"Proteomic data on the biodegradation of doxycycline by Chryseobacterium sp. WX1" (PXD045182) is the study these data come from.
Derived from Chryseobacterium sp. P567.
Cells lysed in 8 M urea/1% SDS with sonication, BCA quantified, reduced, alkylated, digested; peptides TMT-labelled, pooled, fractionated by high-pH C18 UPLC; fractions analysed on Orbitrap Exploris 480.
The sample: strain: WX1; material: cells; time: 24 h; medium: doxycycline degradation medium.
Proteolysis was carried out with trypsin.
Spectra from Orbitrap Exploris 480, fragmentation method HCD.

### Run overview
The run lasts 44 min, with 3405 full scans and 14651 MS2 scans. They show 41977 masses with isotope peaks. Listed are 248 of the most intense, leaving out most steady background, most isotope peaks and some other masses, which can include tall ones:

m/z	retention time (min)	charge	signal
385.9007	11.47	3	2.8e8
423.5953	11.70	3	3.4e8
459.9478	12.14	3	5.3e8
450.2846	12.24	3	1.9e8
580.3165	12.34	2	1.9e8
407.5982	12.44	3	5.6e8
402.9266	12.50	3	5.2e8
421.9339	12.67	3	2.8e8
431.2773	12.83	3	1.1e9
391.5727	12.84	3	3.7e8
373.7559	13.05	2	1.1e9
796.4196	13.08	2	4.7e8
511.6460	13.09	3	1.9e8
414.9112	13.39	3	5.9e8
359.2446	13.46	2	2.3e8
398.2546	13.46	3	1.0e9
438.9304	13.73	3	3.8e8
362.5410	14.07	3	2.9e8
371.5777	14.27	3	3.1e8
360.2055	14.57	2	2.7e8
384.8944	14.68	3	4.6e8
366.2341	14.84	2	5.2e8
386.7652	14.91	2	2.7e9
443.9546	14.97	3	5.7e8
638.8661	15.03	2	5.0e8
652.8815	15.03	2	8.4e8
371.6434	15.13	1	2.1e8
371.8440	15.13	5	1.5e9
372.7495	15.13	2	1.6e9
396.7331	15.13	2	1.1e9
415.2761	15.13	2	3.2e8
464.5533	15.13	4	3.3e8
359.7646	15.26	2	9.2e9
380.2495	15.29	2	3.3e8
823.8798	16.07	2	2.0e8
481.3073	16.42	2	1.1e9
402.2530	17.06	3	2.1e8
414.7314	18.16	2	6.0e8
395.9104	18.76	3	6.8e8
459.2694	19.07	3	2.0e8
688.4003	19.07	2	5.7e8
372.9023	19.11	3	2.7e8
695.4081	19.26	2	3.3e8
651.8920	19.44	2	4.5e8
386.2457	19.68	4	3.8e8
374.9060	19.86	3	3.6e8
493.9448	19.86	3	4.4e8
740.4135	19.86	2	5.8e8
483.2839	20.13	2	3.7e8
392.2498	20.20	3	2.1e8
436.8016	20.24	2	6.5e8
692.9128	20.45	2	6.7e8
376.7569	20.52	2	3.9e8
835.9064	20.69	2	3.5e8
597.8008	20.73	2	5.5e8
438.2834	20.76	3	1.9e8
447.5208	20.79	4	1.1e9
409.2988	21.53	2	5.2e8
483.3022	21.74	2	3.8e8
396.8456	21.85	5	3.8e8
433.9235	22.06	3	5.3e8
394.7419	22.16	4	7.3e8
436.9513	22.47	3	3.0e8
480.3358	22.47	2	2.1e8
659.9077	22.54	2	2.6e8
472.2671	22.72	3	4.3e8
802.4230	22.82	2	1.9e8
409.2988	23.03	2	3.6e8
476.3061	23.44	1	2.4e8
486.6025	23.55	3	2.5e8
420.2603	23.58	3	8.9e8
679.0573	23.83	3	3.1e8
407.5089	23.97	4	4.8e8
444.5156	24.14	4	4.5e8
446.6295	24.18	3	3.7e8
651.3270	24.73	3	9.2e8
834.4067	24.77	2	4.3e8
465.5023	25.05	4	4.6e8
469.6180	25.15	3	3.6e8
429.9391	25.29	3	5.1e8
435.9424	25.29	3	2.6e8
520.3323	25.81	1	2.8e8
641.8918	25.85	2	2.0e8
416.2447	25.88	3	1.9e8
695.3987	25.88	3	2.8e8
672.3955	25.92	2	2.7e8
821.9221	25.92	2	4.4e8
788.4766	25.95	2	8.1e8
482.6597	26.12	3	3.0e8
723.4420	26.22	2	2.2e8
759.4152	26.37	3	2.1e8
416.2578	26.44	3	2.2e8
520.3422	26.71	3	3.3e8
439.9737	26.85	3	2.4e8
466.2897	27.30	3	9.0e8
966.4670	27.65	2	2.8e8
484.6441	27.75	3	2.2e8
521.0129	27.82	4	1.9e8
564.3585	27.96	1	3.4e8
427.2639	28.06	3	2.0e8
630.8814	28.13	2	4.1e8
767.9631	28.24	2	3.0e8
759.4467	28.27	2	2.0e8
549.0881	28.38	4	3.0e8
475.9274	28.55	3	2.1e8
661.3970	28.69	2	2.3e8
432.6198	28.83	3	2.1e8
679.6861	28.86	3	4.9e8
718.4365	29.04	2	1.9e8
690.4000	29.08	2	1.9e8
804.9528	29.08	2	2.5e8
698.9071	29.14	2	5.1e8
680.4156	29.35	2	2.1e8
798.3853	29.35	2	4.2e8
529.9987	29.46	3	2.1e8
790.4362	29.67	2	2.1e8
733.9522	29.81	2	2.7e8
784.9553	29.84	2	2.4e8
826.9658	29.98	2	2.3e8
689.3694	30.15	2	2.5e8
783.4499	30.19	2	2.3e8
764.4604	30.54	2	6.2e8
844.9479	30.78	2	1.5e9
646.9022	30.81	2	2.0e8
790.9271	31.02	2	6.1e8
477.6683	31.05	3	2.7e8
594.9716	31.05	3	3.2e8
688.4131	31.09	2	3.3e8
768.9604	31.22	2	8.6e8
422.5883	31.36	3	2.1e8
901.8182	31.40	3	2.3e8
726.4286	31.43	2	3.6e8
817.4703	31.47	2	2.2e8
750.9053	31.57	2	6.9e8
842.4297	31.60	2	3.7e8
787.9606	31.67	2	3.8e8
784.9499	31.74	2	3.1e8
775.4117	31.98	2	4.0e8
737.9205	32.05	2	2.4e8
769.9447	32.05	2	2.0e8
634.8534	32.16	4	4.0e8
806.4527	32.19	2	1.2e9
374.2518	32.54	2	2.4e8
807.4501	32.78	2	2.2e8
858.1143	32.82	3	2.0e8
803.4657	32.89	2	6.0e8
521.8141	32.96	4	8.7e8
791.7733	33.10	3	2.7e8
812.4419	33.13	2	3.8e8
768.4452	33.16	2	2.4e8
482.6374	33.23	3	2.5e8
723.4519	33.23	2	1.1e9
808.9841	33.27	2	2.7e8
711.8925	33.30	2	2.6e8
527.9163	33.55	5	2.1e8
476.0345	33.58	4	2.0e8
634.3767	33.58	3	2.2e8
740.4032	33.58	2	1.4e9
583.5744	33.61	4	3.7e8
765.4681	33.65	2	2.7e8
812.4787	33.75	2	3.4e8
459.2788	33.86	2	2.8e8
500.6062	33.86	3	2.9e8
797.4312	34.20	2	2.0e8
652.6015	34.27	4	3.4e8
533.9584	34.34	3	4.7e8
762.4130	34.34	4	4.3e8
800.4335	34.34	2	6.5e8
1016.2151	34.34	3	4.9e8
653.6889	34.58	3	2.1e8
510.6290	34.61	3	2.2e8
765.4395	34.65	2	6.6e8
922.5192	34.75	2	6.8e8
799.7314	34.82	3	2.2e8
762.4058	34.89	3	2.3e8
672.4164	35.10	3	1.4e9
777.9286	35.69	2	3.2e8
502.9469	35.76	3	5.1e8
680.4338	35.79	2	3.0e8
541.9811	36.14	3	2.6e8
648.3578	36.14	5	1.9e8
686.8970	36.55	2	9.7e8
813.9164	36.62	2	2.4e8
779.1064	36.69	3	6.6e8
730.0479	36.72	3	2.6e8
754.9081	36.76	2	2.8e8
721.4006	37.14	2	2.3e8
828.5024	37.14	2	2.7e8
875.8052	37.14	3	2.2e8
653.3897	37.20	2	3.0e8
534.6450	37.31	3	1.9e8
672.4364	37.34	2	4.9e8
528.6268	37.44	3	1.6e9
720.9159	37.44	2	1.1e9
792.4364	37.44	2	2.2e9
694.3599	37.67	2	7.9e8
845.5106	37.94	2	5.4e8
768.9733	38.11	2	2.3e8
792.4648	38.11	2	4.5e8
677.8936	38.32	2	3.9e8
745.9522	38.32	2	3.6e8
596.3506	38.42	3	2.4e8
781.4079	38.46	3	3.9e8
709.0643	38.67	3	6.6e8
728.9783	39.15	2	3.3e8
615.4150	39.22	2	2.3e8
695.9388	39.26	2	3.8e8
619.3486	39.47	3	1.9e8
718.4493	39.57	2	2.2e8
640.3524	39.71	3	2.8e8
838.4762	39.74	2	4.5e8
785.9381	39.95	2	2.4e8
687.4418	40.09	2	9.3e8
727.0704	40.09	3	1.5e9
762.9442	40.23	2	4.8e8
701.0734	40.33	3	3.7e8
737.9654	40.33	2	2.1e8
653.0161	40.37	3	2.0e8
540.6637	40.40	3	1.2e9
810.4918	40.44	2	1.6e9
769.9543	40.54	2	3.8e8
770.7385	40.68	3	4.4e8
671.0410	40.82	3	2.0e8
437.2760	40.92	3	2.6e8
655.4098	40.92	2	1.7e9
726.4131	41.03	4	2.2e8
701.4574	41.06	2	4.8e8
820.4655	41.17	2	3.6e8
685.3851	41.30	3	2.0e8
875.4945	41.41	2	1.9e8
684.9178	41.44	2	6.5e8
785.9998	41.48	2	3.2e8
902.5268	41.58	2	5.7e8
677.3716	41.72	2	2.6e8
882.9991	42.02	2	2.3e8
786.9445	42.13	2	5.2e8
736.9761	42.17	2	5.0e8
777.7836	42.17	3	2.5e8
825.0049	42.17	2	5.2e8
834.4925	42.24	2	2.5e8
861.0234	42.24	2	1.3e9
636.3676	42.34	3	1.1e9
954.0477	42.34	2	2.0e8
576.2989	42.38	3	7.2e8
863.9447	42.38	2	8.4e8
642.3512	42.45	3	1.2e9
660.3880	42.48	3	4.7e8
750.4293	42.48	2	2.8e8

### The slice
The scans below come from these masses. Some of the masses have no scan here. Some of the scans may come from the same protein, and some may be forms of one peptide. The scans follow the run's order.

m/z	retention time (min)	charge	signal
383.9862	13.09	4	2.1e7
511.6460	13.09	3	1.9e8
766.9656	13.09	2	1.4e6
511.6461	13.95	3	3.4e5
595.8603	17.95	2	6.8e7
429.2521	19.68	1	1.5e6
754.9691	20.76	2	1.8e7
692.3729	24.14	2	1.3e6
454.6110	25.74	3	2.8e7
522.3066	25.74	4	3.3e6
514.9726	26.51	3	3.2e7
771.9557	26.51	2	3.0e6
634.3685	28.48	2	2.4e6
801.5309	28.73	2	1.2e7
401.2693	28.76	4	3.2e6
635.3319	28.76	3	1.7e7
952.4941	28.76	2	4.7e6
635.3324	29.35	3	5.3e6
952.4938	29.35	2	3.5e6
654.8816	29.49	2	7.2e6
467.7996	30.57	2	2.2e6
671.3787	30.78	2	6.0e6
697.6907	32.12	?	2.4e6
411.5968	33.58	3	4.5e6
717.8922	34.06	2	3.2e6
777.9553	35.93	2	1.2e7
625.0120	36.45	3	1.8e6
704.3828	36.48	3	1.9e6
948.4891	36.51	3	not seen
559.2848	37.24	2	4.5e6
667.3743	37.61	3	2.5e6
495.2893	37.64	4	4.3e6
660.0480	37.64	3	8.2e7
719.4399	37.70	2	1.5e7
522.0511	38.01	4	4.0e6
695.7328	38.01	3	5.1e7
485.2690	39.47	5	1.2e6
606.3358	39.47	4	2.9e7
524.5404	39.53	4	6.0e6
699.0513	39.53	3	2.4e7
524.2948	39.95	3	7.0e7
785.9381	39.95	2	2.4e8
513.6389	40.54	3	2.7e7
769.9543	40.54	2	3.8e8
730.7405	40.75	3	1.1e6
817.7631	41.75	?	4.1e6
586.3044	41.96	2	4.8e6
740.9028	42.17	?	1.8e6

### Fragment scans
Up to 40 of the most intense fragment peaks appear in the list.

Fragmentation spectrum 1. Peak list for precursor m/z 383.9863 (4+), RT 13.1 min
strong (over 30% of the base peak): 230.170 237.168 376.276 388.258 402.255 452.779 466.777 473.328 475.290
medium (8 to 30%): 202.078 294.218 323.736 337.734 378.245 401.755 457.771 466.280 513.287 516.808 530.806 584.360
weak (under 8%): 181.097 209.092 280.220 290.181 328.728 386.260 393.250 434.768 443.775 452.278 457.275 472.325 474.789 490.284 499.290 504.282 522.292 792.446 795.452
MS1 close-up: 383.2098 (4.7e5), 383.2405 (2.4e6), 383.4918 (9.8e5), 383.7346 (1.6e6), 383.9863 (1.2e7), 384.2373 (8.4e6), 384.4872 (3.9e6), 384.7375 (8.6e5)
Likeliest peptide: (+229.16)-K(+229.16)SEEQPK(+229.16), probability 99%
Source protein: Dihydrolipoamide acetyltransferase component of pyruvate dehydrogenase complex (EU348_21620, A0A411DTF4, Chryseobacterium indologenes)
Peak assignments: 230.170 (intact tag), 237.168 (y2(2+)), 294.218 (b1(2+)), 328.728 (b2-H2O(2+)), 337.734 (b2(2+)), 376.276 (y1), 393.250 (b3-H2O(2+)), 402.255 (b3(2+)), 457.771 (b4-H2O(2+)), 466.777 (b4(2+)), 473.328 (y2), 522.292 (b5-NH3(2+)), 530.806 (b5(2+)), 584.360 (y3-NH3)

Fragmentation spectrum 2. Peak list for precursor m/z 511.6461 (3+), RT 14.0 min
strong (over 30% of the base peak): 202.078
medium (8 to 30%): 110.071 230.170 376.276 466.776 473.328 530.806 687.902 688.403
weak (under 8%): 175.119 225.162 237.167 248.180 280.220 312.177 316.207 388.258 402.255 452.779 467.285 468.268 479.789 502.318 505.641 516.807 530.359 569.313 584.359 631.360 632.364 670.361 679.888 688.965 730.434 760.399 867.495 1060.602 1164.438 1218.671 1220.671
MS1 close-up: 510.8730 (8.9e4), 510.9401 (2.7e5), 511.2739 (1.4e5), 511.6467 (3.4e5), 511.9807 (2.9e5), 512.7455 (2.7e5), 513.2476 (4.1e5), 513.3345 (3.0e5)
Same neutral mass as scan 1, in a different charge state. Shared peaks include scan 1's b3(2+), b4(2+), b5(2+), y1, y2 and y2(2+).
Likeliest peptide: (+229.16)-K(+229.16)SEEQPK(+229.16), probability 95%
Source protein: Dihydrolipoamide acetyltransferase component of pyruvate dehydrogenase complex (EU348_21620, A0A411DTF4, Chryseobacterium indologenes)
Peak assignments: 230.170 (intact tag), 237.167 (y2(2+)), 376.276 (y1), 402.255 (b3(2+)), 466.776 (b4(2+)), 473.328 (y2), 505.641 (parent-H2O(3+)), 530.806 (b5(2+)), 584.359 (y3-NH3), 730.434 (y4), 1060.602 (b5)

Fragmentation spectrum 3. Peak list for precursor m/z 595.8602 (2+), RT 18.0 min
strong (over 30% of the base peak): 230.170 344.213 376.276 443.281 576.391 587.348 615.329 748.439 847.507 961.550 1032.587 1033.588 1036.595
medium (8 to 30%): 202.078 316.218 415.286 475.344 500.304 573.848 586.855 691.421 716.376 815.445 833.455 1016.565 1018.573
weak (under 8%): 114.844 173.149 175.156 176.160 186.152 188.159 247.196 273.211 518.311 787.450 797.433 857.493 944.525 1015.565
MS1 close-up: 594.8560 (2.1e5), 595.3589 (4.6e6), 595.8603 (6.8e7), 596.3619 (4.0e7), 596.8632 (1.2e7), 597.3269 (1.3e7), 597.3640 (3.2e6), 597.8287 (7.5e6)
Likeliest peptide: (+229.16)-NVGDTVK(+229.16), probability 99%
Source protein: Dihydrolipoamide acetyltransferase component of pyruvate dehydrogenase complex (EU348_21620, A0A411DTF4, Chryseobacterium indologenes)
Peak assignments: 230.170 (intact tag), 316.218 (a1), 344.213 (b1), 376.276 (y1), 415.286 (a2), 443.281 (b2), 475.344 (y2), 500.304 (b3), 576.391 (y3), 586.855 (parent-H2O(2+)), 587.348 (parent-NH3(2+)), 615.329 (b4), 691.421 (y4), 716.376 (b5), 748.439 (y5), 787.450 (a6), 797.433 (b6-H2O), 815.445 (b6), 847.507 (y6)

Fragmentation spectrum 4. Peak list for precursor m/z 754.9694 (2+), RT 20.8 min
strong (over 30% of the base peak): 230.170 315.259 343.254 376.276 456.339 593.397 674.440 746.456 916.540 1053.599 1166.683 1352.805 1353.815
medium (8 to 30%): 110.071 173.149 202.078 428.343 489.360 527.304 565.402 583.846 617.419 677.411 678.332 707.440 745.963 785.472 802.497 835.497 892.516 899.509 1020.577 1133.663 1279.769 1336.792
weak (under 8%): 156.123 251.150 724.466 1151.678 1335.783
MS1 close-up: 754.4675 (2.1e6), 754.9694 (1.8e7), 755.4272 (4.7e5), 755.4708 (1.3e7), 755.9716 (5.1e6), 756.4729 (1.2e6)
Likeliest peptide: (+229.16)-LIHNQGQIK(+229.16), probability 99%
Source protein: Oleate hydratase (EU348_03940, A0A411DJC5, Chryseobacterium indologenes)
Peak assignments: 110.071 (imm. H), 230.170 (intact tag), 251.150 (internal IH), 315.259 (a1), 343.254 (b1), 376.276 (y1), 428.343 (a2), 456.339 (b2), 489.360 (y2), 527.304 (y7(2+)), 565.402 (a3), 583.846 (y8(2+)), 593.397 (b3), 617.419 (y3), 674.440 (y4), 707.440 (b4), 745.963 (parent-H2O(2+)), 746.456 (parent-NH3(2+)), 785.472 (y5-NH3), 802.497 (y5), 835.497 (b5), 892.516 (b6), 899.509 (y6-NH3), 916.540 (y6), 1020.577 (b7), 1053.599 (y7), 1133.663 (b8), 1166.683 (y8)

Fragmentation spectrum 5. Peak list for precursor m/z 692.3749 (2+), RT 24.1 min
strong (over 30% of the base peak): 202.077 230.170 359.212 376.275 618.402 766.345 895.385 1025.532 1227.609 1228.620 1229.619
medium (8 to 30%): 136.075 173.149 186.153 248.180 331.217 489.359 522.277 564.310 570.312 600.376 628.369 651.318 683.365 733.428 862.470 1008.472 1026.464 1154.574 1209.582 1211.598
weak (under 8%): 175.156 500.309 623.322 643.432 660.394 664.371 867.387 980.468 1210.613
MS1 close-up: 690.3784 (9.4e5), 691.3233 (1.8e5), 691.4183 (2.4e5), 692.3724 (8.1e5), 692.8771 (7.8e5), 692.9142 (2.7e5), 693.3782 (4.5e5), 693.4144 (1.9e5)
Likeliest peptide: (+229.16)-EYEDELK(+229.16), probability 99%
Source protein: Universal stress protein (EU348_21840, A0A411DTN8, Chryseobacterium indologenes)
Peak assignments: 136.075 (imm. Y), 230.170 (intact tag), 331.217 (a1), 359.212 (b1), 376.275 (y1), 489.359 (y2), 522.277 (b2), 618.402 (y3), 623.322 (a3), 651.318 (b3), 683.365 (parent-H2O(2+)), 733.428 (y4), 766.345 (b4), 862.470 (y5), 867.387 (a5), 895.385 (b5), 1008.472 (b6), 1025.532 (y6)

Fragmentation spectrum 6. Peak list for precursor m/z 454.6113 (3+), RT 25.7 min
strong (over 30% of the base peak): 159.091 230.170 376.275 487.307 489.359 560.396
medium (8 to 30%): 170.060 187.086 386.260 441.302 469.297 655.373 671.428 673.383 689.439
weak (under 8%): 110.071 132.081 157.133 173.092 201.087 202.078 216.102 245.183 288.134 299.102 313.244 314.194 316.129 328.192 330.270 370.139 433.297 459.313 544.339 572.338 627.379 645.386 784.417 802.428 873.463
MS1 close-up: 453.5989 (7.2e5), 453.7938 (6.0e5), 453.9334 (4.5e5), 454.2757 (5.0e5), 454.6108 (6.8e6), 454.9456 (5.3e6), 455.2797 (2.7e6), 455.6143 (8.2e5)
Likeliest peptide: (+229.16)-IMQAEALK(+229.16), probability 45%
Source protein: Tape measure protein N-terminal domain-containing protein (AOB46_11450, A0A0N0ZWZ7, Chryseobacterium indologenes), if the peptide is right
Peak assignments: 173.092 (internal AE-CO), 201.087 (internal AE), 230.170 (intact tag), 245.183 (y2(2+)), 376.275 (y1), 489.359 (y2), 560.396 (y3), 655.373 (b4-H2O), 671.428 (y4-H2O), 673.383 (b4), 689.439 (y4), 784.417 (b5-H2O), 802.428 (b5), 873.463 (b6)

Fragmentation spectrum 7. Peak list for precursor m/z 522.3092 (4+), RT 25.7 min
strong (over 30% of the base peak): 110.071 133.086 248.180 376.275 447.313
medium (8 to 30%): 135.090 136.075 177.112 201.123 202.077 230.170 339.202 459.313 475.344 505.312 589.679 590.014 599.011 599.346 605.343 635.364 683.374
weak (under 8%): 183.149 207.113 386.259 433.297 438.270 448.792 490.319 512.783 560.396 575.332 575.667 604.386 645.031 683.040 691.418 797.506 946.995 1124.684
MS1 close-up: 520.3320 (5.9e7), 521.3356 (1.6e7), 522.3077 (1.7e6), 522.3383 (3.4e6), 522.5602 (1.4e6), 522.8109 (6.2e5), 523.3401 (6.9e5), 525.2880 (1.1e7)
Likeliest peptide: TK(+229.16)PLQVVEPSSSEVK(+229.16), probability 99%
Source protein: Electron transfer flavoprotein subunit beta (EU348_02610, A0A411DIA4, Chryseobacterium indologenes)
Peak assignments: 230.170 (intact tag), 376.275 (y1), 448.792 (b6(2+)), 459.313 (b2), 475.344 (y2), 604.386 (y3), 691.418 (y4), 797.506 (b5), 1124.684 (b8)

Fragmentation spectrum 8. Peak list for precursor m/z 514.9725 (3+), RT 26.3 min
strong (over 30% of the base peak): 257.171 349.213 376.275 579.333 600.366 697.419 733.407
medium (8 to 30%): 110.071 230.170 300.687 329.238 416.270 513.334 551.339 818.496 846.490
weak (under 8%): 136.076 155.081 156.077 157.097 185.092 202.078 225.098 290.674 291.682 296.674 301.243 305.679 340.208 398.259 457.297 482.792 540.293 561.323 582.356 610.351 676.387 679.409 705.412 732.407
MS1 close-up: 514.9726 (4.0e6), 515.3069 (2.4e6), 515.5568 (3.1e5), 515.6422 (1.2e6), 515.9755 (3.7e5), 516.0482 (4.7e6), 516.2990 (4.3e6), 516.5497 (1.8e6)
Likeliest peptide: (+229.16)-VSYPGLPSHK(+229.16), probability 99%
Source protein: Aminotransferase class I/II-fold pyridoxal phosphate-dependent enzyme (EU348_08380, A0A411DLP4, Chryseobacterium indologenes)
Peak assignments: 110.071 (imm. H), 136.076 (imm. Y), 155.081 (internal PG), 157.097 (internal PS-CO), 185.092 (internal PS), 225.098 (internal SH), 230.170 (intact tag), 257.171 (y2(2+)), 291.682 (y3-H2O(2+)), 300.687 (y3(2+)), 301.243 (a1), 329.238 (b1), 340.208 (y4-H2O(2+)), 349.213 (y4(2+)), 376.275 (y1), 398.259 (b2-H2O), 416.270 (b2), 482.792 (y7(2+)), 513.334 (y2), 551.339 (a3), 561.323 (b3-H2O), 579.333 (b3), 582.356 (y3-H2O), 600.366 (y3), 676.387 (b4), 679.409 (y4-H2O), 697.419 (y4), 705.412 (a5), 733.407 (b5), 818.496 (a6), 846.490 (b6)

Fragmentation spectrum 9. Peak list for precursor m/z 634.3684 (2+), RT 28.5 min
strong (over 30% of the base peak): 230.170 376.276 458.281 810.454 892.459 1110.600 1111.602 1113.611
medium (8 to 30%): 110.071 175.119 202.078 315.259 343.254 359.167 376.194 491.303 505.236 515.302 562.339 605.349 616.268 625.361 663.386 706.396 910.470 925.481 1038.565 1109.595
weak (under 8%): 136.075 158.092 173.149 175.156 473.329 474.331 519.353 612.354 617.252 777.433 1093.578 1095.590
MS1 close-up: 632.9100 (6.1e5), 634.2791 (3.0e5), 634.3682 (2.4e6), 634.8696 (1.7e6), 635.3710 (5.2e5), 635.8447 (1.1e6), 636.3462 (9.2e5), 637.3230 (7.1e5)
Likeliest peptide: (+229.16)-IN(+0.98)FTADK(+229.16), probability 99%
Source protein: Electron transfer flavoprotein subunit beta (EU348_02610, A0A411DIA4, Chryseobacterium indologenes)
Peak assignments: 230.170 (intact tag), 315.259 (a1), 343.254 (b1), 376.276 (y1), 458.281 (b2), 491.303 (y2), 562.339 (y3), 605.349 (b3), 625.361 (parent-H2O(2+)), 663.386 (y4), 706.396 (b4), 777.433 (b5), 810.454 (y5), 892.459 (b6), 925.481 (y6)

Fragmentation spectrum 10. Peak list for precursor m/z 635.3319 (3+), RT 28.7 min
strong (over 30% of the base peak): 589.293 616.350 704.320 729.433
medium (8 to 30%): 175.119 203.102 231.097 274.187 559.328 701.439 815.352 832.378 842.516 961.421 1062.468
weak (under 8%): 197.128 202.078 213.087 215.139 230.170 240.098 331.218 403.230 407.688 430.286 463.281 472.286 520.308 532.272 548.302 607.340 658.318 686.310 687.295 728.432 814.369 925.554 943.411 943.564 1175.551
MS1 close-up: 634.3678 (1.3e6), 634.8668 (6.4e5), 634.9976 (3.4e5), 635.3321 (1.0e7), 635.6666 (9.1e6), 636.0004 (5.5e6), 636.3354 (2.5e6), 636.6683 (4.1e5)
Likeliest peptide: (+229.16)-TVEGIITEQN(+0.98)GEEVR, probability 99%
Source protein: Oleate hydratase (EU348_03940, A0A411DJC5, Chryseobacterium indologenes)
Peak assignments: 175.119 (y1), 197.128 (internal IT-H2O), 203.102 (internal TE-CO), 213.087 (internal TE-H2O), 215.139 (internal IT), 230.170 (intact tag), 231.097 (internal TE), 274.187 (y2), 331.218 (b1), 403.230 (y3), 407.688 (y7-H2O(2+)), 430.286 (b2), 532.272 (y4), 559.328 (b3), 589.293 (y5), 616.350 (b4), 686.310 (y6-H2O), 687.295 (y6-NH3), 701.439 (a5), 704.320 (y6), 729.433 (b5), 814.369 (y7-H2O), 815.352 (y7-NH3), 832.378 (y7), 842.516 (b6), 925.554 (b7-H2O), 943.411 (y8-H2O), 943.564 (b7), 961.421 (y8), 1062.468 (y9), 1175.551 (y10)

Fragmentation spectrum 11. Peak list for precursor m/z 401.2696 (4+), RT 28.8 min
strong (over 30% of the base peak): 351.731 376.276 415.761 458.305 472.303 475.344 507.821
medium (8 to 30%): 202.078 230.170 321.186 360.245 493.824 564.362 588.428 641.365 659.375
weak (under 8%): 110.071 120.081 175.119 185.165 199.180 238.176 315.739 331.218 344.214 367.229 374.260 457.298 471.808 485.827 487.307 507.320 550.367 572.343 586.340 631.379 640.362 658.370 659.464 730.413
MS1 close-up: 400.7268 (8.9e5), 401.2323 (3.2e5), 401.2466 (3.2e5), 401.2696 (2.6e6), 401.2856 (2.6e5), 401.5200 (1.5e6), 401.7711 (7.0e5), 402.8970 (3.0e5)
Likeliest peptide: (+229.16)-K(+229.16)DQLAIVK(+229.16), probability 99%
Source protein: Oleate hydratase (EU348_03940, A0A411DJC5, Chryseobacterium indologenes)
Peak assignments: 230.170 (intact tag), 238.176 (y2(2+)), 351.731 (b2(2+)), 376.276 (y1), 415.761 (b3(2+)), 472.303 (b4(2+)), 475.344 (y2), 507.821 (b5(2+)), 564.362 (b6(2+)), 588.428 (y3), 659.464 (y4)

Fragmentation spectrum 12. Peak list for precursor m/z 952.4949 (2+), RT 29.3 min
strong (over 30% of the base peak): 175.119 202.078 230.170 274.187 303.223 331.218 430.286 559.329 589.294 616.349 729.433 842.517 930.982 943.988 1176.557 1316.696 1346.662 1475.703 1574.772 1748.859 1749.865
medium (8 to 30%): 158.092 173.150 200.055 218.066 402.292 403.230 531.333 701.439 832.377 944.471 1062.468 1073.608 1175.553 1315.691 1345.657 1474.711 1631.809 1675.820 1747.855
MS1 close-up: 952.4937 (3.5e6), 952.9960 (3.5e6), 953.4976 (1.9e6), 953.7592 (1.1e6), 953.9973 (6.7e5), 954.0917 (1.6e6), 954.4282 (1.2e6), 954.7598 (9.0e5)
Same neutral mass as scan 10, at another charge. Recurring here: scan 10's b6, y1, y2, y3, y5, y7, y9 and y10.
Likeliest peptide: (+229.16)-TVEGIITEQN(+0.98)GEEVR, probability 99%
Source protein: Oleate hydratase (EU348_03940, A0A411DJC5, Chryseobacterium indologenes)
Peak assignments: 158.092 (y1-NH3), 175.119 (y1), 230.170 (intact tag), 274.187 (y2), 303.223 (a1), 331.218 (b1), 402.292 (a2), 403.230 (y3), 430.286 (b2), 531.333 (a3), 559.329 (b3), 589.294 (y5), 616.349 (b4), 701.439 (a5), 729.433 (b5), 832.377 (y7), 842.517 (b6), 943.988 (parent-NH3(2+)), 1062.468 (y9), 1175.553 (y10), 1315.691 (b10), 1345.657 (y12), 1474.711 (y13)

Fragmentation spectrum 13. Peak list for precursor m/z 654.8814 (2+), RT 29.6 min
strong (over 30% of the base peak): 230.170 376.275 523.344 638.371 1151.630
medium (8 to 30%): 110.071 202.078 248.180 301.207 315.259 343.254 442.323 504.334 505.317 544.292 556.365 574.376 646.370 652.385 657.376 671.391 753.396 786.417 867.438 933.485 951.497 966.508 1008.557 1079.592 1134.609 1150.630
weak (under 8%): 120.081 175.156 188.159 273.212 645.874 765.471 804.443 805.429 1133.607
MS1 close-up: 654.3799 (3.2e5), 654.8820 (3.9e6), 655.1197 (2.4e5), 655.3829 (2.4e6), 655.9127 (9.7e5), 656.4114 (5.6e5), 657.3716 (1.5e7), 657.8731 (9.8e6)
Likeliest peptide: (+229.16)-ALENFEK(+229.16), probability 50%
Peak assignments: 120.081 (imm. F), 230.170 (intact tag), 273.212 (a1), 301.207 (b1), 376.275 (y1), 505.317 (y2), 645.874 (parent-H2O(2+)), 646.370 (parent-NH3(2+)), 652.385 (y3), 657.376 (b4), 804.443 (b5), 933.485 (b6), 1008.557 (y6)

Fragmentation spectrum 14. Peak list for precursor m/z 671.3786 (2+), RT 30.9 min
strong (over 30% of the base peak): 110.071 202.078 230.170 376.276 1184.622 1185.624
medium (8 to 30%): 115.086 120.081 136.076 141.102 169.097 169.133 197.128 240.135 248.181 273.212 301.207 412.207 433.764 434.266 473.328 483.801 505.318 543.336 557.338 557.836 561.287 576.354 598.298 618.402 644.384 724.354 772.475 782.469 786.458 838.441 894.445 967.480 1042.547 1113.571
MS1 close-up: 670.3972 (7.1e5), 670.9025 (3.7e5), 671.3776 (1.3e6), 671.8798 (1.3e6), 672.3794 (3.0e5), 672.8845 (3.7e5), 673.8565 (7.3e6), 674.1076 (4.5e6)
Likeliest peptide: (+229.16)-AMEYLEK(+229.16), probability 99%
Source protein: ATP-binding cassette domain-containing protein (EU348_05160, A0A411DJR6, Chryseobacterium indologenes)
Peak assignments: 136.076 (imm. Y), 230.170 (intact tag), 273.212 (a1), 301.207 (b1), 376.276 (y1), 505.318 (y2), 561.287 (b3), 618.402 (y3), 724.354 (b4)

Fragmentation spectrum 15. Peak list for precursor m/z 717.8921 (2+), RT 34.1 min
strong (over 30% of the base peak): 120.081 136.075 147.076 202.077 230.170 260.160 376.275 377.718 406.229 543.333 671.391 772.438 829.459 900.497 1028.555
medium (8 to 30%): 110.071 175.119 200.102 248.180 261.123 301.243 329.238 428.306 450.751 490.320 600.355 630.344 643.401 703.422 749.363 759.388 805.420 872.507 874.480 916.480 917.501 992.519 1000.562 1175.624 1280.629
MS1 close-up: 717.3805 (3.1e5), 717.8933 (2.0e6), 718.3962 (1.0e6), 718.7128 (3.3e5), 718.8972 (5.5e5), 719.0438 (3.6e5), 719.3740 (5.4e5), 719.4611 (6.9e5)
Likeliest peptide: (+229.16)-VVDGATGAQFLQ, probability 99%
Source protein: Dihydrolipoamide acetyltransferase component of pyruvate dehydrogenase complex (EU348_21620, A0A411DTF4, Chryseobacterium indologenes)
Peak assignments: 120.081 (imm. F), 147.076 (y1), 200.102 (internal AQ), 230.170 (intact tag), 260.160 (y2), 301.243 (a1), 329.238 (b1), 428.306 (b2), 543.333 (b3), 600.355 (b4), 643.401 (a5), 671.391 (b5), 772.438 (b6), 829.459 (b7), 872.507 (a8), 900.497 (b8), 1000.562 (a9), 1028.555 (b9), 1175.624 (b10)

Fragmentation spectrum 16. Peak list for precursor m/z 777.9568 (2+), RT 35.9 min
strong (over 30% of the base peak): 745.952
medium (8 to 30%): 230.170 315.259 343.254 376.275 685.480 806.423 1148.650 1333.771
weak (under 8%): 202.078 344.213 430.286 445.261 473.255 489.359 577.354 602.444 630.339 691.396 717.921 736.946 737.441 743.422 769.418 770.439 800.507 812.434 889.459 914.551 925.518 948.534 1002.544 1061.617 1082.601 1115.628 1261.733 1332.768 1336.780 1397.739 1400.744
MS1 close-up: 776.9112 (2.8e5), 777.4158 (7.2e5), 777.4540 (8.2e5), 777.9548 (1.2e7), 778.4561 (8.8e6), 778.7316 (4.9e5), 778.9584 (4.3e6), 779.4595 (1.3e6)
Likeliest peptide: (+229.16)-ISFNDM(+15.99)IIK(+229.16), probability 90%
Source protein: Dihydrolipoamide acetyltransferase component of pyruvate dehydrogenase complex (EU348_21620, A0A411DTF4, Chryseobacterium indologenes)
Peak assignments: 230.170 (intact tag), 315.259 (a1), 343.254 (b1), 376.275 (y1), 430.286 (b2), 489.359 (y2), 577.354 (b3), 602.444 (y3), 685.480 (y4-CH4SO), 691.396 (b4), 745.952 (parent-CH4SO(2+)), 800.507 (y5-CH4SO), 806.423 (b5), 889.459 (b6-CH4SO), 914.551 (y6-CH4SO), 1002.544 (b7-CH4SO), 1061.617 (y7-CH4SO), 1115.628 (b8-CH4SO), 1148.650 (y8-CH4SO)
Probable co-eluting peptide: (+229.16)-NEPIEIPIGMGR/2 at m/z 777.93, with 473.255 (b2), 630.339 (y6), 743.422 (y7), 812.434 (b5), 925.518 (b6), 1082.601 (y10)

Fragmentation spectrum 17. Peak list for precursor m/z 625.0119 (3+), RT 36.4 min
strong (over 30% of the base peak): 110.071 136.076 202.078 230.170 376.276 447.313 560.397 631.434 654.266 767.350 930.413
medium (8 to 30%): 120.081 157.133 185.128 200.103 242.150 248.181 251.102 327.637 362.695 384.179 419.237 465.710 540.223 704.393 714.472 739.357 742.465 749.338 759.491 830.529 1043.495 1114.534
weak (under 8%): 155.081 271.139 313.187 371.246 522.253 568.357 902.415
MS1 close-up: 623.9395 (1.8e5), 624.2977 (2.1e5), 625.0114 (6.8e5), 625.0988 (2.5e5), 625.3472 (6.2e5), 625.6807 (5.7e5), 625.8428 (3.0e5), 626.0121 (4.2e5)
Likeliest peptide: HSSPMNLYLAQALAK(+229.16), probability 99%
Source protein: Aminotransferase class I/II-fold pyridoxal phosphate-dependent enzyme (EU348_08380, A0A411DLP4, Chryseobacterium indologenes)
Peak assignments: 110.071 (imm. H), 136.076 (imm. Y), 157.133 (internal LA-CO), 185.128 (internal LA), 200.103 (internal AQ), 230.170 (intact tag), 271.139 (internal AQA), 313.187 (internal LAQ), 327.637 (b6(2+)), 376.276 (y1), 384.179 (b7(2+)), 447.313 (y2), 465.710 (b8(2+)), 522.253 (b9(2+)), 540.223 (b5), 560.397 (y3), 631.434 (y4), 654.266 (b6), 739.357 (a7), 742.465 (y5-NH3), 749.338 (b7-H2O), 759.491 (y5), 767.350 (b7), 830.529 (y6), 902.415 (a8), 930.413 (b8), 1043.495 (b9), 1114.534 (b10)

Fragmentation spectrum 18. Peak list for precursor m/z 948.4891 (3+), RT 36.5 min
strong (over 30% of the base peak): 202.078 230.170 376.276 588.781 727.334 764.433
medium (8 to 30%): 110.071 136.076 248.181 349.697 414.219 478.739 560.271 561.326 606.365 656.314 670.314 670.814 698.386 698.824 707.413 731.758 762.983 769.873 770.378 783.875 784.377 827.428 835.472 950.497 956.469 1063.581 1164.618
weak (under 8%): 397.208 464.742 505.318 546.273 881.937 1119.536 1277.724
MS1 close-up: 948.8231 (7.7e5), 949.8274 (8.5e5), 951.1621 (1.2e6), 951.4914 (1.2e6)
Likeliest peptide: (+229.16)-SMIHEEYGYGGLLTLDAGTTEK(+229.16), probability 50%; alternatively (+229.16)-SMLHEEYGYGGLLTLDAGTTEK(+229.16), probability 50%
Source protein: Aminotransferase class I/II-fold pyridoxal phosphate-dependent enzyme (EU348_08380, A0A411DLP4, Chryseobacterium indologenes)
Peak assignments for the first candidate: 110.071 (imm. H), 136.076 (imm. Y), 230.170 (intact tag), 349.697 (b4(2+)), 376.276 (y1), 414.219 (b5(2+)), 478.739 (b6(2+)), 505.318 (y2), 560.271 (b7(2+)), 561.326 (b3), 588.781 (b8(2+)), 606.365 (y3), 670.314 (b9(2+)), 670.814 (b9(2+) iso1), 698.386 (b4), 698.824 (b10(2+)), 707.413 (y4), 727.334 (b11(2+)), 764.433 (y5), 783.875 (b12(2+)), 784.377 (b12(2+) iso1), 827.428 (b5), 835.472 (y6), 881.937 (b14-H2O(2+)), 950.497 (y7), 956.469 (b6), 1063.581 (y8), 1119.536 (b7), 1277.724 (y10)

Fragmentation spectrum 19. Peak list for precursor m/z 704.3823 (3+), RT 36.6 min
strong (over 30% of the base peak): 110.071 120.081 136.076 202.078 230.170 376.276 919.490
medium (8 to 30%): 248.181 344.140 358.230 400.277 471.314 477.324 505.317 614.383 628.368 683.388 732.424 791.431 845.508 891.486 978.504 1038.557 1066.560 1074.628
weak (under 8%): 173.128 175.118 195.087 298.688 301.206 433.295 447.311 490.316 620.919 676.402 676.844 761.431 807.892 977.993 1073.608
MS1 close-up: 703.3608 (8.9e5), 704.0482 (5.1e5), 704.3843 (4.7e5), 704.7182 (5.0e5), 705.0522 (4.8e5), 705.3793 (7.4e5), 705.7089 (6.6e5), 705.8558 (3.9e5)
Likeliest peptide: (+229.16)-QLGFGLLDM(+15.99)NYHTK(+229.16), probability 99%
Source protein: oligopeptidase A (EU348_05325, A0A411DJW3, Chryseobacterium indologenes)
Peak assignments: 110.071 (imm. H), 120.081 (imm. F), 136.076 (imm. Y), 230.170 (intact tag), 298.688 (y3-H2O(2+)), 358.230 (b1), 376.276 (y1), 471.314 (b2), 477.324 (y2), 614.383 (y3), 732.424 (b5), 845.508 (b6), 891.486 (y5)

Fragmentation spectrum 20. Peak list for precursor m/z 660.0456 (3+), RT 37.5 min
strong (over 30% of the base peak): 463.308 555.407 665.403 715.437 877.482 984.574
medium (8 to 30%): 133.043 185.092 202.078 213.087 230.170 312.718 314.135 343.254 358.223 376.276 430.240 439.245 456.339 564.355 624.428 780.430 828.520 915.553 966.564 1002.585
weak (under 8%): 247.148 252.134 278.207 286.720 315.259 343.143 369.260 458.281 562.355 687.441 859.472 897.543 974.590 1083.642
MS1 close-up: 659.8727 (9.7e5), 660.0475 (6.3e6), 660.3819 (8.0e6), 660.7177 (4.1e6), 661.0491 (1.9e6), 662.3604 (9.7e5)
Likeliest peptide: (+229.16)-ILVC(+57.02)ISSVPDTTSK(+229.16), probability 99%
Source protein: Electron transfer flavoprotein subunit beta (EU348_02610, A0A411DIA4, Chryseobacterium indologenes)
Peak assignments: 133.043 (imm. C(cam)), 185.092 (internal PD-CO), 213.087 (internal PD), 230.170 (intact tag), 314.135 (internal PDT), 315.259 (a1), 343.254 (b1), 376.276 (y1), 430.240 (y6-H2O(2+)), 439.245 (y6(2+)), 456.339 (b2), 463.308 (y2), 555.407 (b3), 564.355 (y3), 665.403 (y4), 687.441 (a4), 715.437 (b4), 780.430 (y5), 828.520 (b5), 859.472 (y6-H2O), 877.482 (y6), 897.543 (b6-H2O), 915.553 (b6), 974.590 (a7), 984.574 (b7-H2O), 1002.585 (b7), 1083.642 (b8-H2O)

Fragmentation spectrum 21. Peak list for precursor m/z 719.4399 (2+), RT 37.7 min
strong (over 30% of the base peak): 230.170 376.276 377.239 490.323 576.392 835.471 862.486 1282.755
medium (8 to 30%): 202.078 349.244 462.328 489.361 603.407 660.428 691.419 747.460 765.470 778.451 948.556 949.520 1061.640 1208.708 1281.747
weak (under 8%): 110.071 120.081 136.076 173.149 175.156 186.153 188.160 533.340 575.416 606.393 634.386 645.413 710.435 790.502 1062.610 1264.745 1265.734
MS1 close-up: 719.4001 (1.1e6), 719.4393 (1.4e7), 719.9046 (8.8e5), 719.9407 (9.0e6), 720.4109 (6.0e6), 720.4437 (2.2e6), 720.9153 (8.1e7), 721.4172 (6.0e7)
Likeliest peptide: (+229.16)-FLLGSN(+0.98)SIK(+229.16), probability 99%
Source protein: Universal stress protein (EU348_21840, A0A411DTN8, Chryseobacterium indologenes)
Peak assignments: 120.081 (imm. F), 230.170 (intact tag), 349.244 (a1), 376.276 (y1), 377.239 (b1), 462.328 (a2), 489.361 (y2), 490.323 (b2), 575.416 (a3), 576.392 (y3), 603.407 (b3), 660.428 (b4), 691.419 (y4), 710.435 (parent-H2O(2+)), 747.460 (b5), 778.451 (y5), 835.471 (y6), 862.486 (b6), 948.556 (y7), 949.520 (b7), 1061.640 (y8), 1062.610 (b8)

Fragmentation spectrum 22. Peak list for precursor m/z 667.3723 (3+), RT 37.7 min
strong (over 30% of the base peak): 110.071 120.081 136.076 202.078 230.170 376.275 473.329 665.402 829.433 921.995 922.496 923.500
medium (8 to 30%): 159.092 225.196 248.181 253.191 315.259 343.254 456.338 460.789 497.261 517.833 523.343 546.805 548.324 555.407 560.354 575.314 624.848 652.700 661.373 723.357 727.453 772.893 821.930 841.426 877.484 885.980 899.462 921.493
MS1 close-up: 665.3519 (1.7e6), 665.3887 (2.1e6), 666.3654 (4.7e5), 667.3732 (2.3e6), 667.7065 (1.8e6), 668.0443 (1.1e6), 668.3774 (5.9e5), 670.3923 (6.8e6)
Likeliest peptide: (+229.16)-ILVC(+57.02)ISSVPDTTSK(+229.16) with a sodium ion in place of a proton (+21.982 Da); the site is not settled, probability 35%
Source protein: Electron transfer flavoprotein subunit beta (EU348_02610, A0A411DIA4, Chryseobacterium indologenes), if the peptide is right
Peak assignments: 230.170 (intact tag), 315.259 (a1), 343.254 (b1), 376.275 (y1), 456.338 (b2), 555.407 (b3), 661.373 (parent-H2O(3+)), 665.402 (y4), 723.357 (y11(2+)), 772.893 (y12(2+)), 829.433 (y13(2+)), 899.462 (y6)

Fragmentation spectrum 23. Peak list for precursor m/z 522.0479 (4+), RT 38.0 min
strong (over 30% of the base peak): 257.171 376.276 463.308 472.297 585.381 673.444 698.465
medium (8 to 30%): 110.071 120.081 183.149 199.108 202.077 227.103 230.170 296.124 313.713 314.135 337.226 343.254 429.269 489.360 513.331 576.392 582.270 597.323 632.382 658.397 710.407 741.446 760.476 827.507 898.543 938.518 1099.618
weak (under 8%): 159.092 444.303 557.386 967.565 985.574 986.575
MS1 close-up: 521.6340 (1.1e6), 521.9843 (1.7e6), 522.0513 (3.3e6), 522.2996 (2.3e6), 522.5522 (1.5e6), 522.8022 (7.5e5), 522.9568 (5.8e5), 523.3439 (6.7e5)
Likeliest peptide: (+229.16)-IELLEASNPESPISK(+229.16), probability 90%
Source protein: Methylmalonyl-CoA epimerase (mce, A0A1Z3W842, Chryseobacterium indologenes)
Peak assignments: 199.108 (internal PE-CO), 227.103 (internal PE), 230.170 (intact tag), 296.124 (internal PES-H2O), 314.135 (internal PES), 337.226 (y4(2+)), 343.254 (b1), 376.276 (y1), 444.303 (a2), 463.308 (y2), 472.297 (b2), 557.386 (a3), 576.392 (y3), 585.381 (b3), 673.444 (y4), 698.465 (b4), 760.476 (y5), 827.507 (b5), 898.543 (b6), 967.565 (b7-H2O), 985.574 (b7), 986.575 (y7), 1099.618 (b8)
Probable co-eluting peptide: (+229.16)-YFGIIDLHK(+229.16)/3 at m/z 521.98, with 513.331 (y2), 597.323 (b3), 710.407 (b4), 741.446 (y4), 938.518 (b6)

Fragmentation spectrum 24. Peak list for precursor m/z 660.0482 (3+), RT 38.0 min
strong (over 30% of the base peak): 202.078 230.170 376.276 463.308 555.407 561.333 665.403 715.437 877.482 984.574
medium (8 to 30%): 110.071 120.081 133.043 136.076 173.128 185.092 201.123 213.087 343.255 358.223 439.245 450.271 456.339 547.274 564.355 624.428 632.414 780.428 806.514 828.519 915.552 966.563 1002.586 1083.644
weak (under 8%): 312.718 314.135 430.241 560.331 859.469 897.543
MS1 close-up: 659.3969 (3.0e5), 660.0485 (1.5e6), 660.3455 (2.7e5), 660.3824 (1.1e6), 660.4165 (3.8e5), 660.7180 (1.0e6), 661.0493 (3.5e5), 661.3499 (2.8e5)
The same precursor as scan 20. Recurring here: scan 20's b7, y1, y2, y3, y4, y5, y6 and y6(2+).
Likeliest peptide: (+229.16)-ILVC(+57.02)ISSVPDTTSK(+229.16), probability 99%
Source protein: Electron transfer flavoprotein subunit beta (EU348_02610, A0A411DIA4, Chryseobacterium indologenes)
Peak assignments: 133.043 (imm. C(cam)), 173.128 (internal IS-CO), 185.092 (internal PD-CO), 201.123 (internal IS), 213.087 (internal PD), 230.170 (intact tag), 314.135 (internal PDT), 343.255 (b1), 376.276 (y1), 430.241 (y6-H2O(2+)), 439.245 (y6(2+)), 456.339 (b2), 463.308 (y2), 555.407 (b3), 564.355 (y3), 665.403 (y4), 715.437 (b4), 780.428 (y5), 828.519 (b5), 859.469 (y6-H2O), 877.482 (y6), 897.543 (b6-H2O), 915.552 (b6), 984.574 (b7-H2O), 1002.586 (b7), 1083.644 (b8-H2O)

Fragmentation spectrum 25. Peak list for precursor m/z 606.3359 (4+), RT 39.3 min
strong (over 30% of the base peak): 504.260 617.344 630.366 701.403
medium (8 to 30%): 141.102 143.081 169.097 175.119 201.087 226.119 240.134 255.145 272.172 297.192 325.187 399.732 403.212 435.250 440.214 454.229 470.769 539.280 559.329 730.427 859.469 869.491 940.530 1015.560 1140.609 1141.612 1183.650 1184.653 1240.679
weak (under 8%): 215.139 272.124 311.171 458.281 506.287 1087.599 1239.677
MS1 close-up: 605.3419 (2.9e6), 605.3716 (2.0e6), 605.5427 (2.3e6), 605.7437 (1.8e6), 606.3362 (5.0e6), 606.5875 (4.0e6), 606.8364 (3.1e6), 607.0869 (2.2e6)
Likeliest peptide: (+229.16)-AETVAPAAAEVPAGVEIITMPR, probability 99%
Source protein: Dihydrolipoamide acetyltransferase component of pyruvate dehydrogenase complex (EU348_21620, A0A411DTF4, Chryseobacterium indologenes)
Peak assignments: 141.102 (internal AP-CO), 143.081 (internal AA), 169.097 (internal AP), 175.119 (y1), 201.087 (internal AE), 215.139 (internal IT), 226.119 (internal PAG), 240.134 (internal APA), 255.145 (y2-NH3), 272.124 (internal AAE), 272.172 (y2), 311.171 (internal APAA), 325.187 (internal VPAG), 403.212 (y3), 440.214 (internal PAAAE), 454.229 (internal PAGVE), 470.769 (y8-H2O(2+)), 504.260 (y4), 539.280 (internal PAAAEV), 617.344 (y5), 630.366 (b4), 701.403 (b5), 730.427 (y6), 859.469 (y7), 869.491 (b7), 940.530 (b8), 1015.560 (y9), 1140.609 (b10), 1141.612 (b10 iso1), 1183.650 (y11), 1184.653 (y11 iso1), 1239.677 (b11), 1240.679 (b11 iso1)

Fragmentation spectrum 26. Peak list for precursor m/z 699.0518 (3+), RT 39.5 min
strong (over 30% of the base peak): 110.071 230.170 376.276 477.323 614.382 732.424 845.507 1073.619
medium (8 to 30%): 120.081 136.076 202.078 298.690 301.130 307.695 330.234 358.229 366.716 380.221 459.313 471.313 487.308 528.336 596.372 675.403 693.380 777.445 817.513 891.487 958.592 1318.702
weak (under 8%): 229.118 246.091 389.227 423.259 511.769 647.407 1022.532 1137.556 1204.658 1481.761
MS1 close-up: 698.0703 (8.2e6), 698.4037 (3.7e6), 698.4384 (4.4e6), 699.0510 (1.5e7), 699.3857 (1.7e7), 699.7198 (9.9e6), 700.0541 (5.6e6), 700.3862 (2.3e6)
Compared with scan 19, this peptide measures about 15.99 Da lighter. Shared peaks include scan 19's b1, b2, b5, b6, y1, y2, y3 and y5.
Likeliest peptide: (+229.16)-QLGFGLLDMNYHTK(+229.16), probability 99%
Source protein: oligopeptidase A (EU348_05325, A0A411DJW3, Chryseobacterium indologenes)
Peak assignments: 110.071 (imm. H), 120.081 (imm. F), 136.076 (imm. Y), 229.118 (internal LD), 230.170 (intact tag), 246.091 (internal MN), 298.690 (y3-H2O(2+)), 301.130 (internal YH), 307.695 (y3(2+)), 330.234 (a1), 358.229 (b1), 376.276 (y1), 380.221 (y4-H2O(2+)), 389.227 (y4(2+)), 459.313 (y2-H2O), 471.313 (b2), 477.323 (y2), 511.769 (y6(2+)), 528.336 (b3), 596.372 (y3-H2O), 614.382 (y3), 647.407 (a4), 675.403 (b4), 693.380 (parent-NH3(3+)), 732.424 (b5), 777.445 (y4), 817.513 (a6), 845.507 (b6), 891.487 (y5), 958.592 (b7), 1022.532 (y6), 1073.619 (b8), 1137.556 (y7), 1204.658 (b9), 1318.702 (b10), 1481.761 (b11)

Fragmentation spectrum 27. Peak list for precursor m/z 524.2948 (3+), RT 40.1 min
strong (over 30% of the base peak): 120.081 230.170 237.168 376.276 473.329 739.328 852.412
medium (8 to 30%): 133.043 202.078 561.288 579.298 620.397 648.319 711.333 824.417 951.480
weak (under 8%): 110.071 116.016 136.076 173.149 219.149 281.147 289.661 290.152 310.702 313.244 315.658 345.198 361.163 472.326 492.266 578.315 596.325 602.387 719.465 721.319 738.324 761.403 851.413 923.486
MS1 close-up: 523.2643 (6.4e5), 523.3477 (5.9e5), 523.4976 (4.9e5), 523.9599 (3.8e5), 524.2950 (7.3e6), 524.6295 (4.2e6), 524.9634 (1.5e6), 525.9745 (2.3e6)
Likeliest peptide: (+229.16)-DFSC(+57.02)LVFPK(+229.16), probability 99%
Source protein: Oleate hydratase (EU348_03940, A0A411DJC5, Chryseobacterium indologenes)
Peak assignments: 120.081 (imm. F), 133.043 (imm. C(cam)), 230.170 (intact tag), 237.168 (y2(2+)), 310.702 (y3(2+)), 345.198 (b1), 376.276 (y1), 473.329 (y2), 492.266 (b2), 561.288 (b3-H2O), 579.298 (b3), 602.387 (y3-H2O), 620.397 (y3), 711.333 (a4), 719.465 (y4), 721.319 (b4-H2O), 739.328 (b4), 824.417 (a5), 852.412 (b5), 923.486 (a6), 951.480 (b6)

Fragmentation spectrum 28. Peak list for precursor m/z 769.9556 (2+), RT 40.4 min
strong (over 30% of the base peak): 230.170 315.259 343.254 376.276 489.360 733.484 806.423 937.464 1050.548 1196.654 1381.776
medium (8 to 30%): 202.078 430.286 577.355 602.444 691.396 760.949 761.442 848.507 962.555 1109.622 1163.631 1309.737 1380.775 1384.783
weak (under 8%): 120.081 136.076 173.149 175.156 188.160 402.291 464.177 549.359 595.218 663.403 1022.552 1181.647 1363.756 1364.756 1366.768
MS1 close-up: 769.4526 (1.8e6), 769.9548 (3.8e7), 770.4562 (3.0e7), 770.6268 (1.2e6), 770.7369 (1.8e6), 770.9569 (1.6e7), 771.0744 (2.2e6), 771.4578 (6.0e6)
Relative to scan 16, this peptide measures about 16.00 Da lighter. Recurring here: scan 16's b1, b2, b3, b4, b5, y1, y2 and y3.
Likeliest peptide: (+229.16)-ISFNDMIIK(+229.16), probability 99%
Source protein: Dihydrolipoamide acetyltransferase component of pyruvate dehydrogenase complex (EU348_21620, A0A411DTF4, Chryseobacterium indologenes)
Peak assignments: 120.081 (imm. F), 230.170 (intact tag), 315.259 (a1), 343.254 (b1), 376.276 (y1), 402.291 (a2), 430.286 (b2), 464.177 (internal SFND), 489.360 (y2), 549.359 (a3), 577.355 (b3), 602.444 (y3), 663.403 (a4), 691.396 (b4), 733.484 (y4), 760.949 (parent-H2O(2+)), 761.442 (parent-NH3(2+)), 806.423 (b5), 848.507 (y5), 937.464 (b6), 962.555 (y6), 1022.552 (a7), 1050.548 (b7), 1109.622 (y7), 1163.631 (b8), 1196.654 (y8)

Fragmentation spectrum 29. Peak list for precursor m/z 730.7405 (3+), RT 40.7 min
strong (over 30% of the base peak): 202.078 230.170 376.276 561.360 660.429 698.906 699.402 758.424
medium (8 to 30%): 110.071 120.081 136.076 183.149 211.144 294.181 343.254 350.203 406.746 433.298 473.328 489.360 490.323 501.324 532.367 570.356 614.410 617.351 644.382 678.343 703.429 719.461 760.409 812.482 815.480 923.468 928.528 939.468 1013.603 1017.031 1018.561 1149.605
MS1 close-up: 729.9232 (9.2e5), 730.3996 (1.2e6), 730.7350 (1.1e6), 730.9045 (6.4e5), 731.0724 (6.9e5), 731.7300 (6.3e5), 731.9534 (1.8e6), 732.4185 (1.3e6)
Likeliest peptide: (+229.16)-TALENVALPLYYQNVPR, probability 60%
Source protein: ATP-binding cassette domain-containing protein (EU348_05160, A0A411DJR6, Chryseobacterium indologenes), if the peptide is right
Peak assignments: 136.076 (imm. Y), 230.170 (intact tag), 644.382 (b4), 758.424 (b5), 928.528 (b7), 939.468 (y7), 1149.605 (y9)

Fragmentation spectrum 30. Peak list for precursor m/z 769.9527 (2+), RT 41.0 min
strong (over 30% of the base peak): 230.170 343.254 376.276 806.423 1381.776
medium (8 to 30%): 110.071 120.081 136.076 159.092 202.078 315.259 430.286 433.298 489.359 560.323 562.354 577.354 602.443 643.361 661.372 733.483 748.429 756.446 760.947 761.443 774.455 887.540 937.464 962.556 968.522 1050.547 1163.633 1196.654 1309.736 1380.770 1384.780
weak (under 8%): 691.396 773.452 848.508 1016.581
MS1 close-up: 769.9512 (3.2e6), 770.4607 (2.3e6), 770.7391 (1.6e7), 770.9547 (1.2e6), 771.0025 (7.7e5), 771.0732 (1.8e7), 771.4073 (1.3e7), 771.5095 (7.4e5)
The same precursor as scan 28. Recurring here: that scan's b8, y1, y2, y3, y4, y5, y6 and y8.
Likeliest peptide: (+229.16)-ISFNDMIIK(+229.16), probability 99%
Source protein: Dihydrolipoamide acetyltransferase component of pyruvate dehydrogenase complex (EU348_21620, A0A411DTF4, Chryseobacterium indologenes)
Peak assignments: 120.081 (imm. F), 230.170 (intact tag), 315.259 (a1), 343.254 (b1), 376.276 (y1), 430.286 (b2), 489.359 (y2), 577.354 (b3), 602.443 (y3), 691.396 (b4), 733.483 (y4), 760.947 (parent-H2O(2+)), 761.443 (parent-NH3(2+)), 806.423 (b5), 848.508 (y5), 937.464 (b6), 962.556 (y6), 1050.547 (b7), 1163.633 (b8), 1196.654 (y8)
Probable co-eluting peptide: (+229.16)-GSSVTLIEQTSDDWWK(+229.16)/3 at m/z 770.74, with 560.323 (b4), 562.354 (y2), 661.372 (b5), 748.429 (y3), 774.455 (b6), 887.540 (b7), 1016.581 (b8)

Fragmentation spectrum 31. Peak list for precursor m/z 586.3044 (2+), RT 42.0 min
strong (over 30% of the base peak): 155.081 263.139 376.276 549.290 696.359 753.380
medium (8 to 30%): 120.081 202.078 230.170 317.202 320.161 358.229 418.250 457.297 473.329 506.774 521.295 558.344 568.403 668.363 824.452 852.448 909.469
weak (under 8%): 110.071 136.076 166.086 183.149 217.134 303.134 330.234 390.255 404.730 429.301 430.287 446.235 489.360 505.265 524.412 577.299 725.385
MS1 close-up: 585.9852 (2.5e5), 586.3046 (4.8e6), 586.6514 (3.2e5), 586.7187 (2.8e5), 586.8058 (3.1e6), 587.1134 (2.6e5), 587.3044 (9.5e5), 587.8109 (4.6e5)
Likeliest peptide: (+229.16)-STMFGVGPF, probability 99%
Source protein: Outer membrane protein beta-barrel domain-containing protein (EU348_18985, A0A411DS19, Chryseobacterium indologenes)
Peak assignments: 120.081 (imm. F), 155.081 (internal GP), 166.086 (y1), 230.170 (intact tag), 263.139 (y2), 317.202 (b1), 320.161 (y3), 390.255 (a2), 418.250 (b2), 521.295 (a3), 549.290 (b3), 577.299 (parent-H2O(2+)), 668.363 (a4), 696.359 (b4), 725.385 (a5), 753.380 (b5), 824.452 (a6), 852.448 (b6), 909.469 (b7)

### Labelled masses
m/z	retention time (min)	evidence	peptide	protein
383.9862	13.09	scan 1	(+229.16)-K(+229.16)SEEQPK(+229.16)	Dihydrolipoamide acetyltransferase component of pyruvate dehydrogenase complex (A0A411DTF4)
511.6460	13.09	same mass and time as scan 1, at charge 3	(+229.16)-K(+229.16)SEEQPK(+229.16)	Dihydrolipoamide acetyltransferase component of pyruvate dehydrogenase complex (A0A411DTF4)
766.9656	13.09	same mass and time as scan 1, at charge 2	(+229.16)-K(+229.16)SEEQPK(+229.16)	Dihydrolipoamide acetyltransferase component of pyruvate dehydrogenase complex (A0A411DTF4)
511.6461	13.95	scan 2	(+229.16)-K(+229.16)SEEQPK(+229.16)	Dihydrolipoamide acetyltransferase component of pyruvate dehydrogenase complex (A0A411DTF4)
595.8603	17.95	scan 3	(+229.16)-NVGDTVK(+229.16)	Dihydrolipoamide acetyltransferase component of pyruvate dehydrogenase complex (A0A411DTF4)
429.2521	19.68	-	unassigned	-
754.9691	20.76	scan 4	(+229.16)-LIHNQGQIK(+229.16)	Oleate hydratase (A0A411DJC5)
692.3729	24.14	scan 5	(+229.16)-EYEDELK(+229.16)	Universal stress protein (A0A411DTN8)
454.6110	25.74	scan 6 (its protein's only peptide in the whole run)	(+229.16)-IMQAEALK(+229.16) (only a guess)	Tape measure protein N-terminal domain-containing protein (A0A0N0ZWZ7), if the peptide is right (rests on one peptide)
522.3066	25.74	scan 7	TK(+229.16)PLQVVEPSSSEVK(+229.16)	Electron transfer flavoprotein subunit beta (A0A411DIA4)
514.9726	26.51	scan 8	(+229.16)-VSYPGLPSHK(+229.16)	Aminotransferase class I/II-fold pyridoxal phosphate-dependent enzyme (A0A411DLP4)
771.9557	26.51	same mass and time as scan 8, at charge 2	(+229.16)-VSYPGLPSHK(+229.16)	Aminotransferase class I/II-fold pyridoxal phosphate-dependent enzyme (A0A411DLP4)
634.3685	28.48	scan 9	(+229.16)-IN(+0.98)FTADK(+229.16)	Electron transfer flavoprotein subunit beta (A0A411DIA4)
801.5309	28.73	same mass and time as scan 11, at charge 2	(+229.16)-K(+229.16)DQLAIVK(+229.16)	Oleate hydratase (A0A411DJC5)
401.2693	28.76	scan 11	(+229.16)-K(+229.16)DQLAIVK(+229.16)	Oleate hydratase (A0A411DJC5)
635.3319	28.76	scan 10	(+229.16)-TVEGIITEQN(+0.98)GEEVR	Oleate hydratase (A0A411DJC5)
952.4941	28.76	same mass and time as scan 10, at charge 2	(+229.16)-TVEGIITEQN(+0.98)GEEVR	Oleate hydratase (A0A411DJC5)
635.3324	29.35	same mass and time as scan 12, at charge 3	(+229.16)-TVEGIITEQN(+0.98)GEEVR	Oleate hydratase (A0A411DJC5)
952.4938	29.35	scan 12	(+229.16)-TVEGIITEQN(+0.98)GEEVR	Oleate hydratase (A0A411DJC5)
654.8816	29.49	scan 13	(+229.16)-ALENFEK(+229.16) (only a guess)	-
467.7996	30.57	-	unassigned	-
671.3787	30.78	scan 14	(+229.16)-AMEYLEK(+229.16)	ATP-binding cassette domain-containing protein (A0A411DJR6)
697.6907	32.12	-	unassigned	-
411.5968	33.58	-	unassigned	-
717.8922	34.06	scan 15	(+229.16)-VVDGATGAQFLQ	Dihydrolipoamide acetyltransferase component of pyruvate dehydrogenase complex (A0A411DTF4)
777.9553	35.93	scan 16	(+229.16)-ISFNDM(+15.99)IIK(+229.16)	Dihydrolipoamide acetyltransferase component of pyruvate dehydrogenase complex (A0A411DTF4)
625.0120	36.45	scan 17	HSSPMNLYLAQALAK(+229.16)	Aminotransferase class I/II-fold pyridoxal phosphate-dependent enzyme (A0A411DLP4)
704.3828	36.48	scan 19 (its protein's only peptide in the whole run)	(+229.16)-QLGFGLLDM(+15.99)NYHTK(+229.16)	oligopeptidase A (A0A411DJW3) (rests on one peptide)
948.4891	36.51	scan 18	(+229.16)-SMIHEEYGYGGLLTLDAGTTEK(+229.16) (I or L uncertain)	Aminotransferase class I/II-fold pyridoxal phosphate-dependent enzyme (A0A411DLP4)
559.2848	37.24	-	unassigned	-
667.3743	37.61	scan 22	(+229.16)-ILVC(+57.02)ISSVPDTTSK(+229.16) with a sodium ion in place of a proton (+21.982 Da) (unlocalised) (only a guess)	Electron transfer flavoprotein subunit beta (A0A411DIA4), if the peptide is right
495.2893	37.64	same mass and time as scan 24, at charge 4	(+229.16)-ILVC(+57.02)ISSVPDTTSK(+229.16)	Electron transfer flavoprotein subunit beta (A0A411DIA4)
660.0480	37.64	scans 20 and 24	(+229.16)-ILVC(+57.02)ISSVPDTTSK(+229.16)	Electron transfer flavoprotein subunit beta (A0A411DIA4)
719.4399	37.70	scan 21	(+229.16)-FLLGSN(+0.98)SIK(+229.16)	Universal stress protein (A0A411DTN8)
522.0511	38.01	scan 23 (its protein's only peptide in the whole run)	(+229.16)-IELLEASNPESPISK(+229.16)	mce (rests on one peptide)
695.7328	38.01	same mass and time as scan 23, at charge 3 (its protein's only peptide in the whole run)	(+229.16)-IELLEASNPESPISK(+229.16)	mce (rests on one peptide)
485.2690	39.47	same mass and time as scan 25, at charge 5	(+229.16)-AETVAPAAAEVPAGVEIITMPR	Dihydrolipoamide acetyltransferase component of pyruvate dehydrogenase complex (A0A411DTF4)
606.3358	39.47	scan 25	(+229.16)-AETVAPAAAEVPAGVEIITMPR	Dihydrolipoamide acetyltransferase component of pyruvate dehydrogenase complex (A0A411DTF4)
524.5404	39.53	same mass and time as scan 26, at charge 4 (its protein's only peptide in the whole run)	(+229.16)-QLGFGLLDMNYHTK(+229.16)	oligopeptidase A (A0A411DJW3) (rests on one peptide)
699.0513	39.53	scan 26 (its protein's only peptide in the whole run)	(+229.16)-QLGFGLLDMNYHTK(+229.16)	oligopeptidase A (A0A411DJW3) (rests on one peptide)
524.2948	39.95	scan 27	(+229.16)-DFSC(+57.02)LVFPK(+229.16)	Oleate hydratase (A0A411DJC5)
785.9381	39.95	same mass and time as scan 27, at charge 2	(+229.16)-DFSC(+57.02)LVFPK(+229.16)	Oleate hydratase (A0A411DJC5)
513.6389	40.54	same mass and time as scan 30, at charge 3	(+229.16)-ISFNDMIIK(+229.16)	Dihydrolipoamide acetyltransferase component of pyruvate dehydrogenase complex (A0A411DTF4)
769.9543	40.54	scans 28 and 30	(+229.16)-ISFNDMIIK(+229.16)	Dihydrolipoamide acetyltransferase component of pyruvate dehydrogenase complex (A0A411DTF4)
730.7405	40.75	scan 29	(+229.16)-TALENVALPLYYQNVPR (uncertain)	ATP-binding cassette domain-containing protein (A0A411DJR6), if the peptide is right
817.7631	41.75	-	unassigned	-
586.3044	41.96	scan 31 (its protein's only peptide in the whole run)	(+229.16)-STMFGVGPF	Outer membrane protein beta-barrel domain-containing protein (A0A411DS19) (rests on one peptide)
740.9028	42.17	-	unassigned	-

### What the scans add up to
- Scans 1, 2, 3, 15, 16, 25, 28 and 30: 5 peptides of Dihydrolipoamide acetyltransferase component of pyruvate dehydrogenase complex (EU348_21620, A0A411DTF4, Chryseobacterium indologenes). These scans cover residues 101-129, 145-151, 360-368 and 506-517 of its 531 residues.
- Scans 4, 10, 11, 12 and 27: 4 peptides of Oleate hydratase (EU348_03940, A0A411DJC5, Chryseobacterium indologenes). These scans cover residues 167-175, 185-192, 254-262 and 303-317 of its 642 residues.
- Scans 5 and 21: 2 peptides of Universal stress protein (EU348_21840, A0A411DTN8, Chryseobacterium indologenes). These scans cover residues 63-69 and 132-140 of its 291 residues.
- Scans 7, 9, 20 and 24: 3 peptides of Electron transfer flavoprotein subunit beta (EU348_02610, A0A411DIA4, Chryseobacterium indologenes). These scans cover residues 3-23 and 197-211 of its 248 residues. Scan 22 may belong here too.
- Scans 8, 17 and 18: 3 peptides of Aminotransferase class I/II-fold pyridoxal phosphate-dependent enzyme (EU348_08380, A0A411DLP4, Chryseobacterium indologenes). These scans cover residues 57-71, 283-292 and 299-320 of its 409 residues.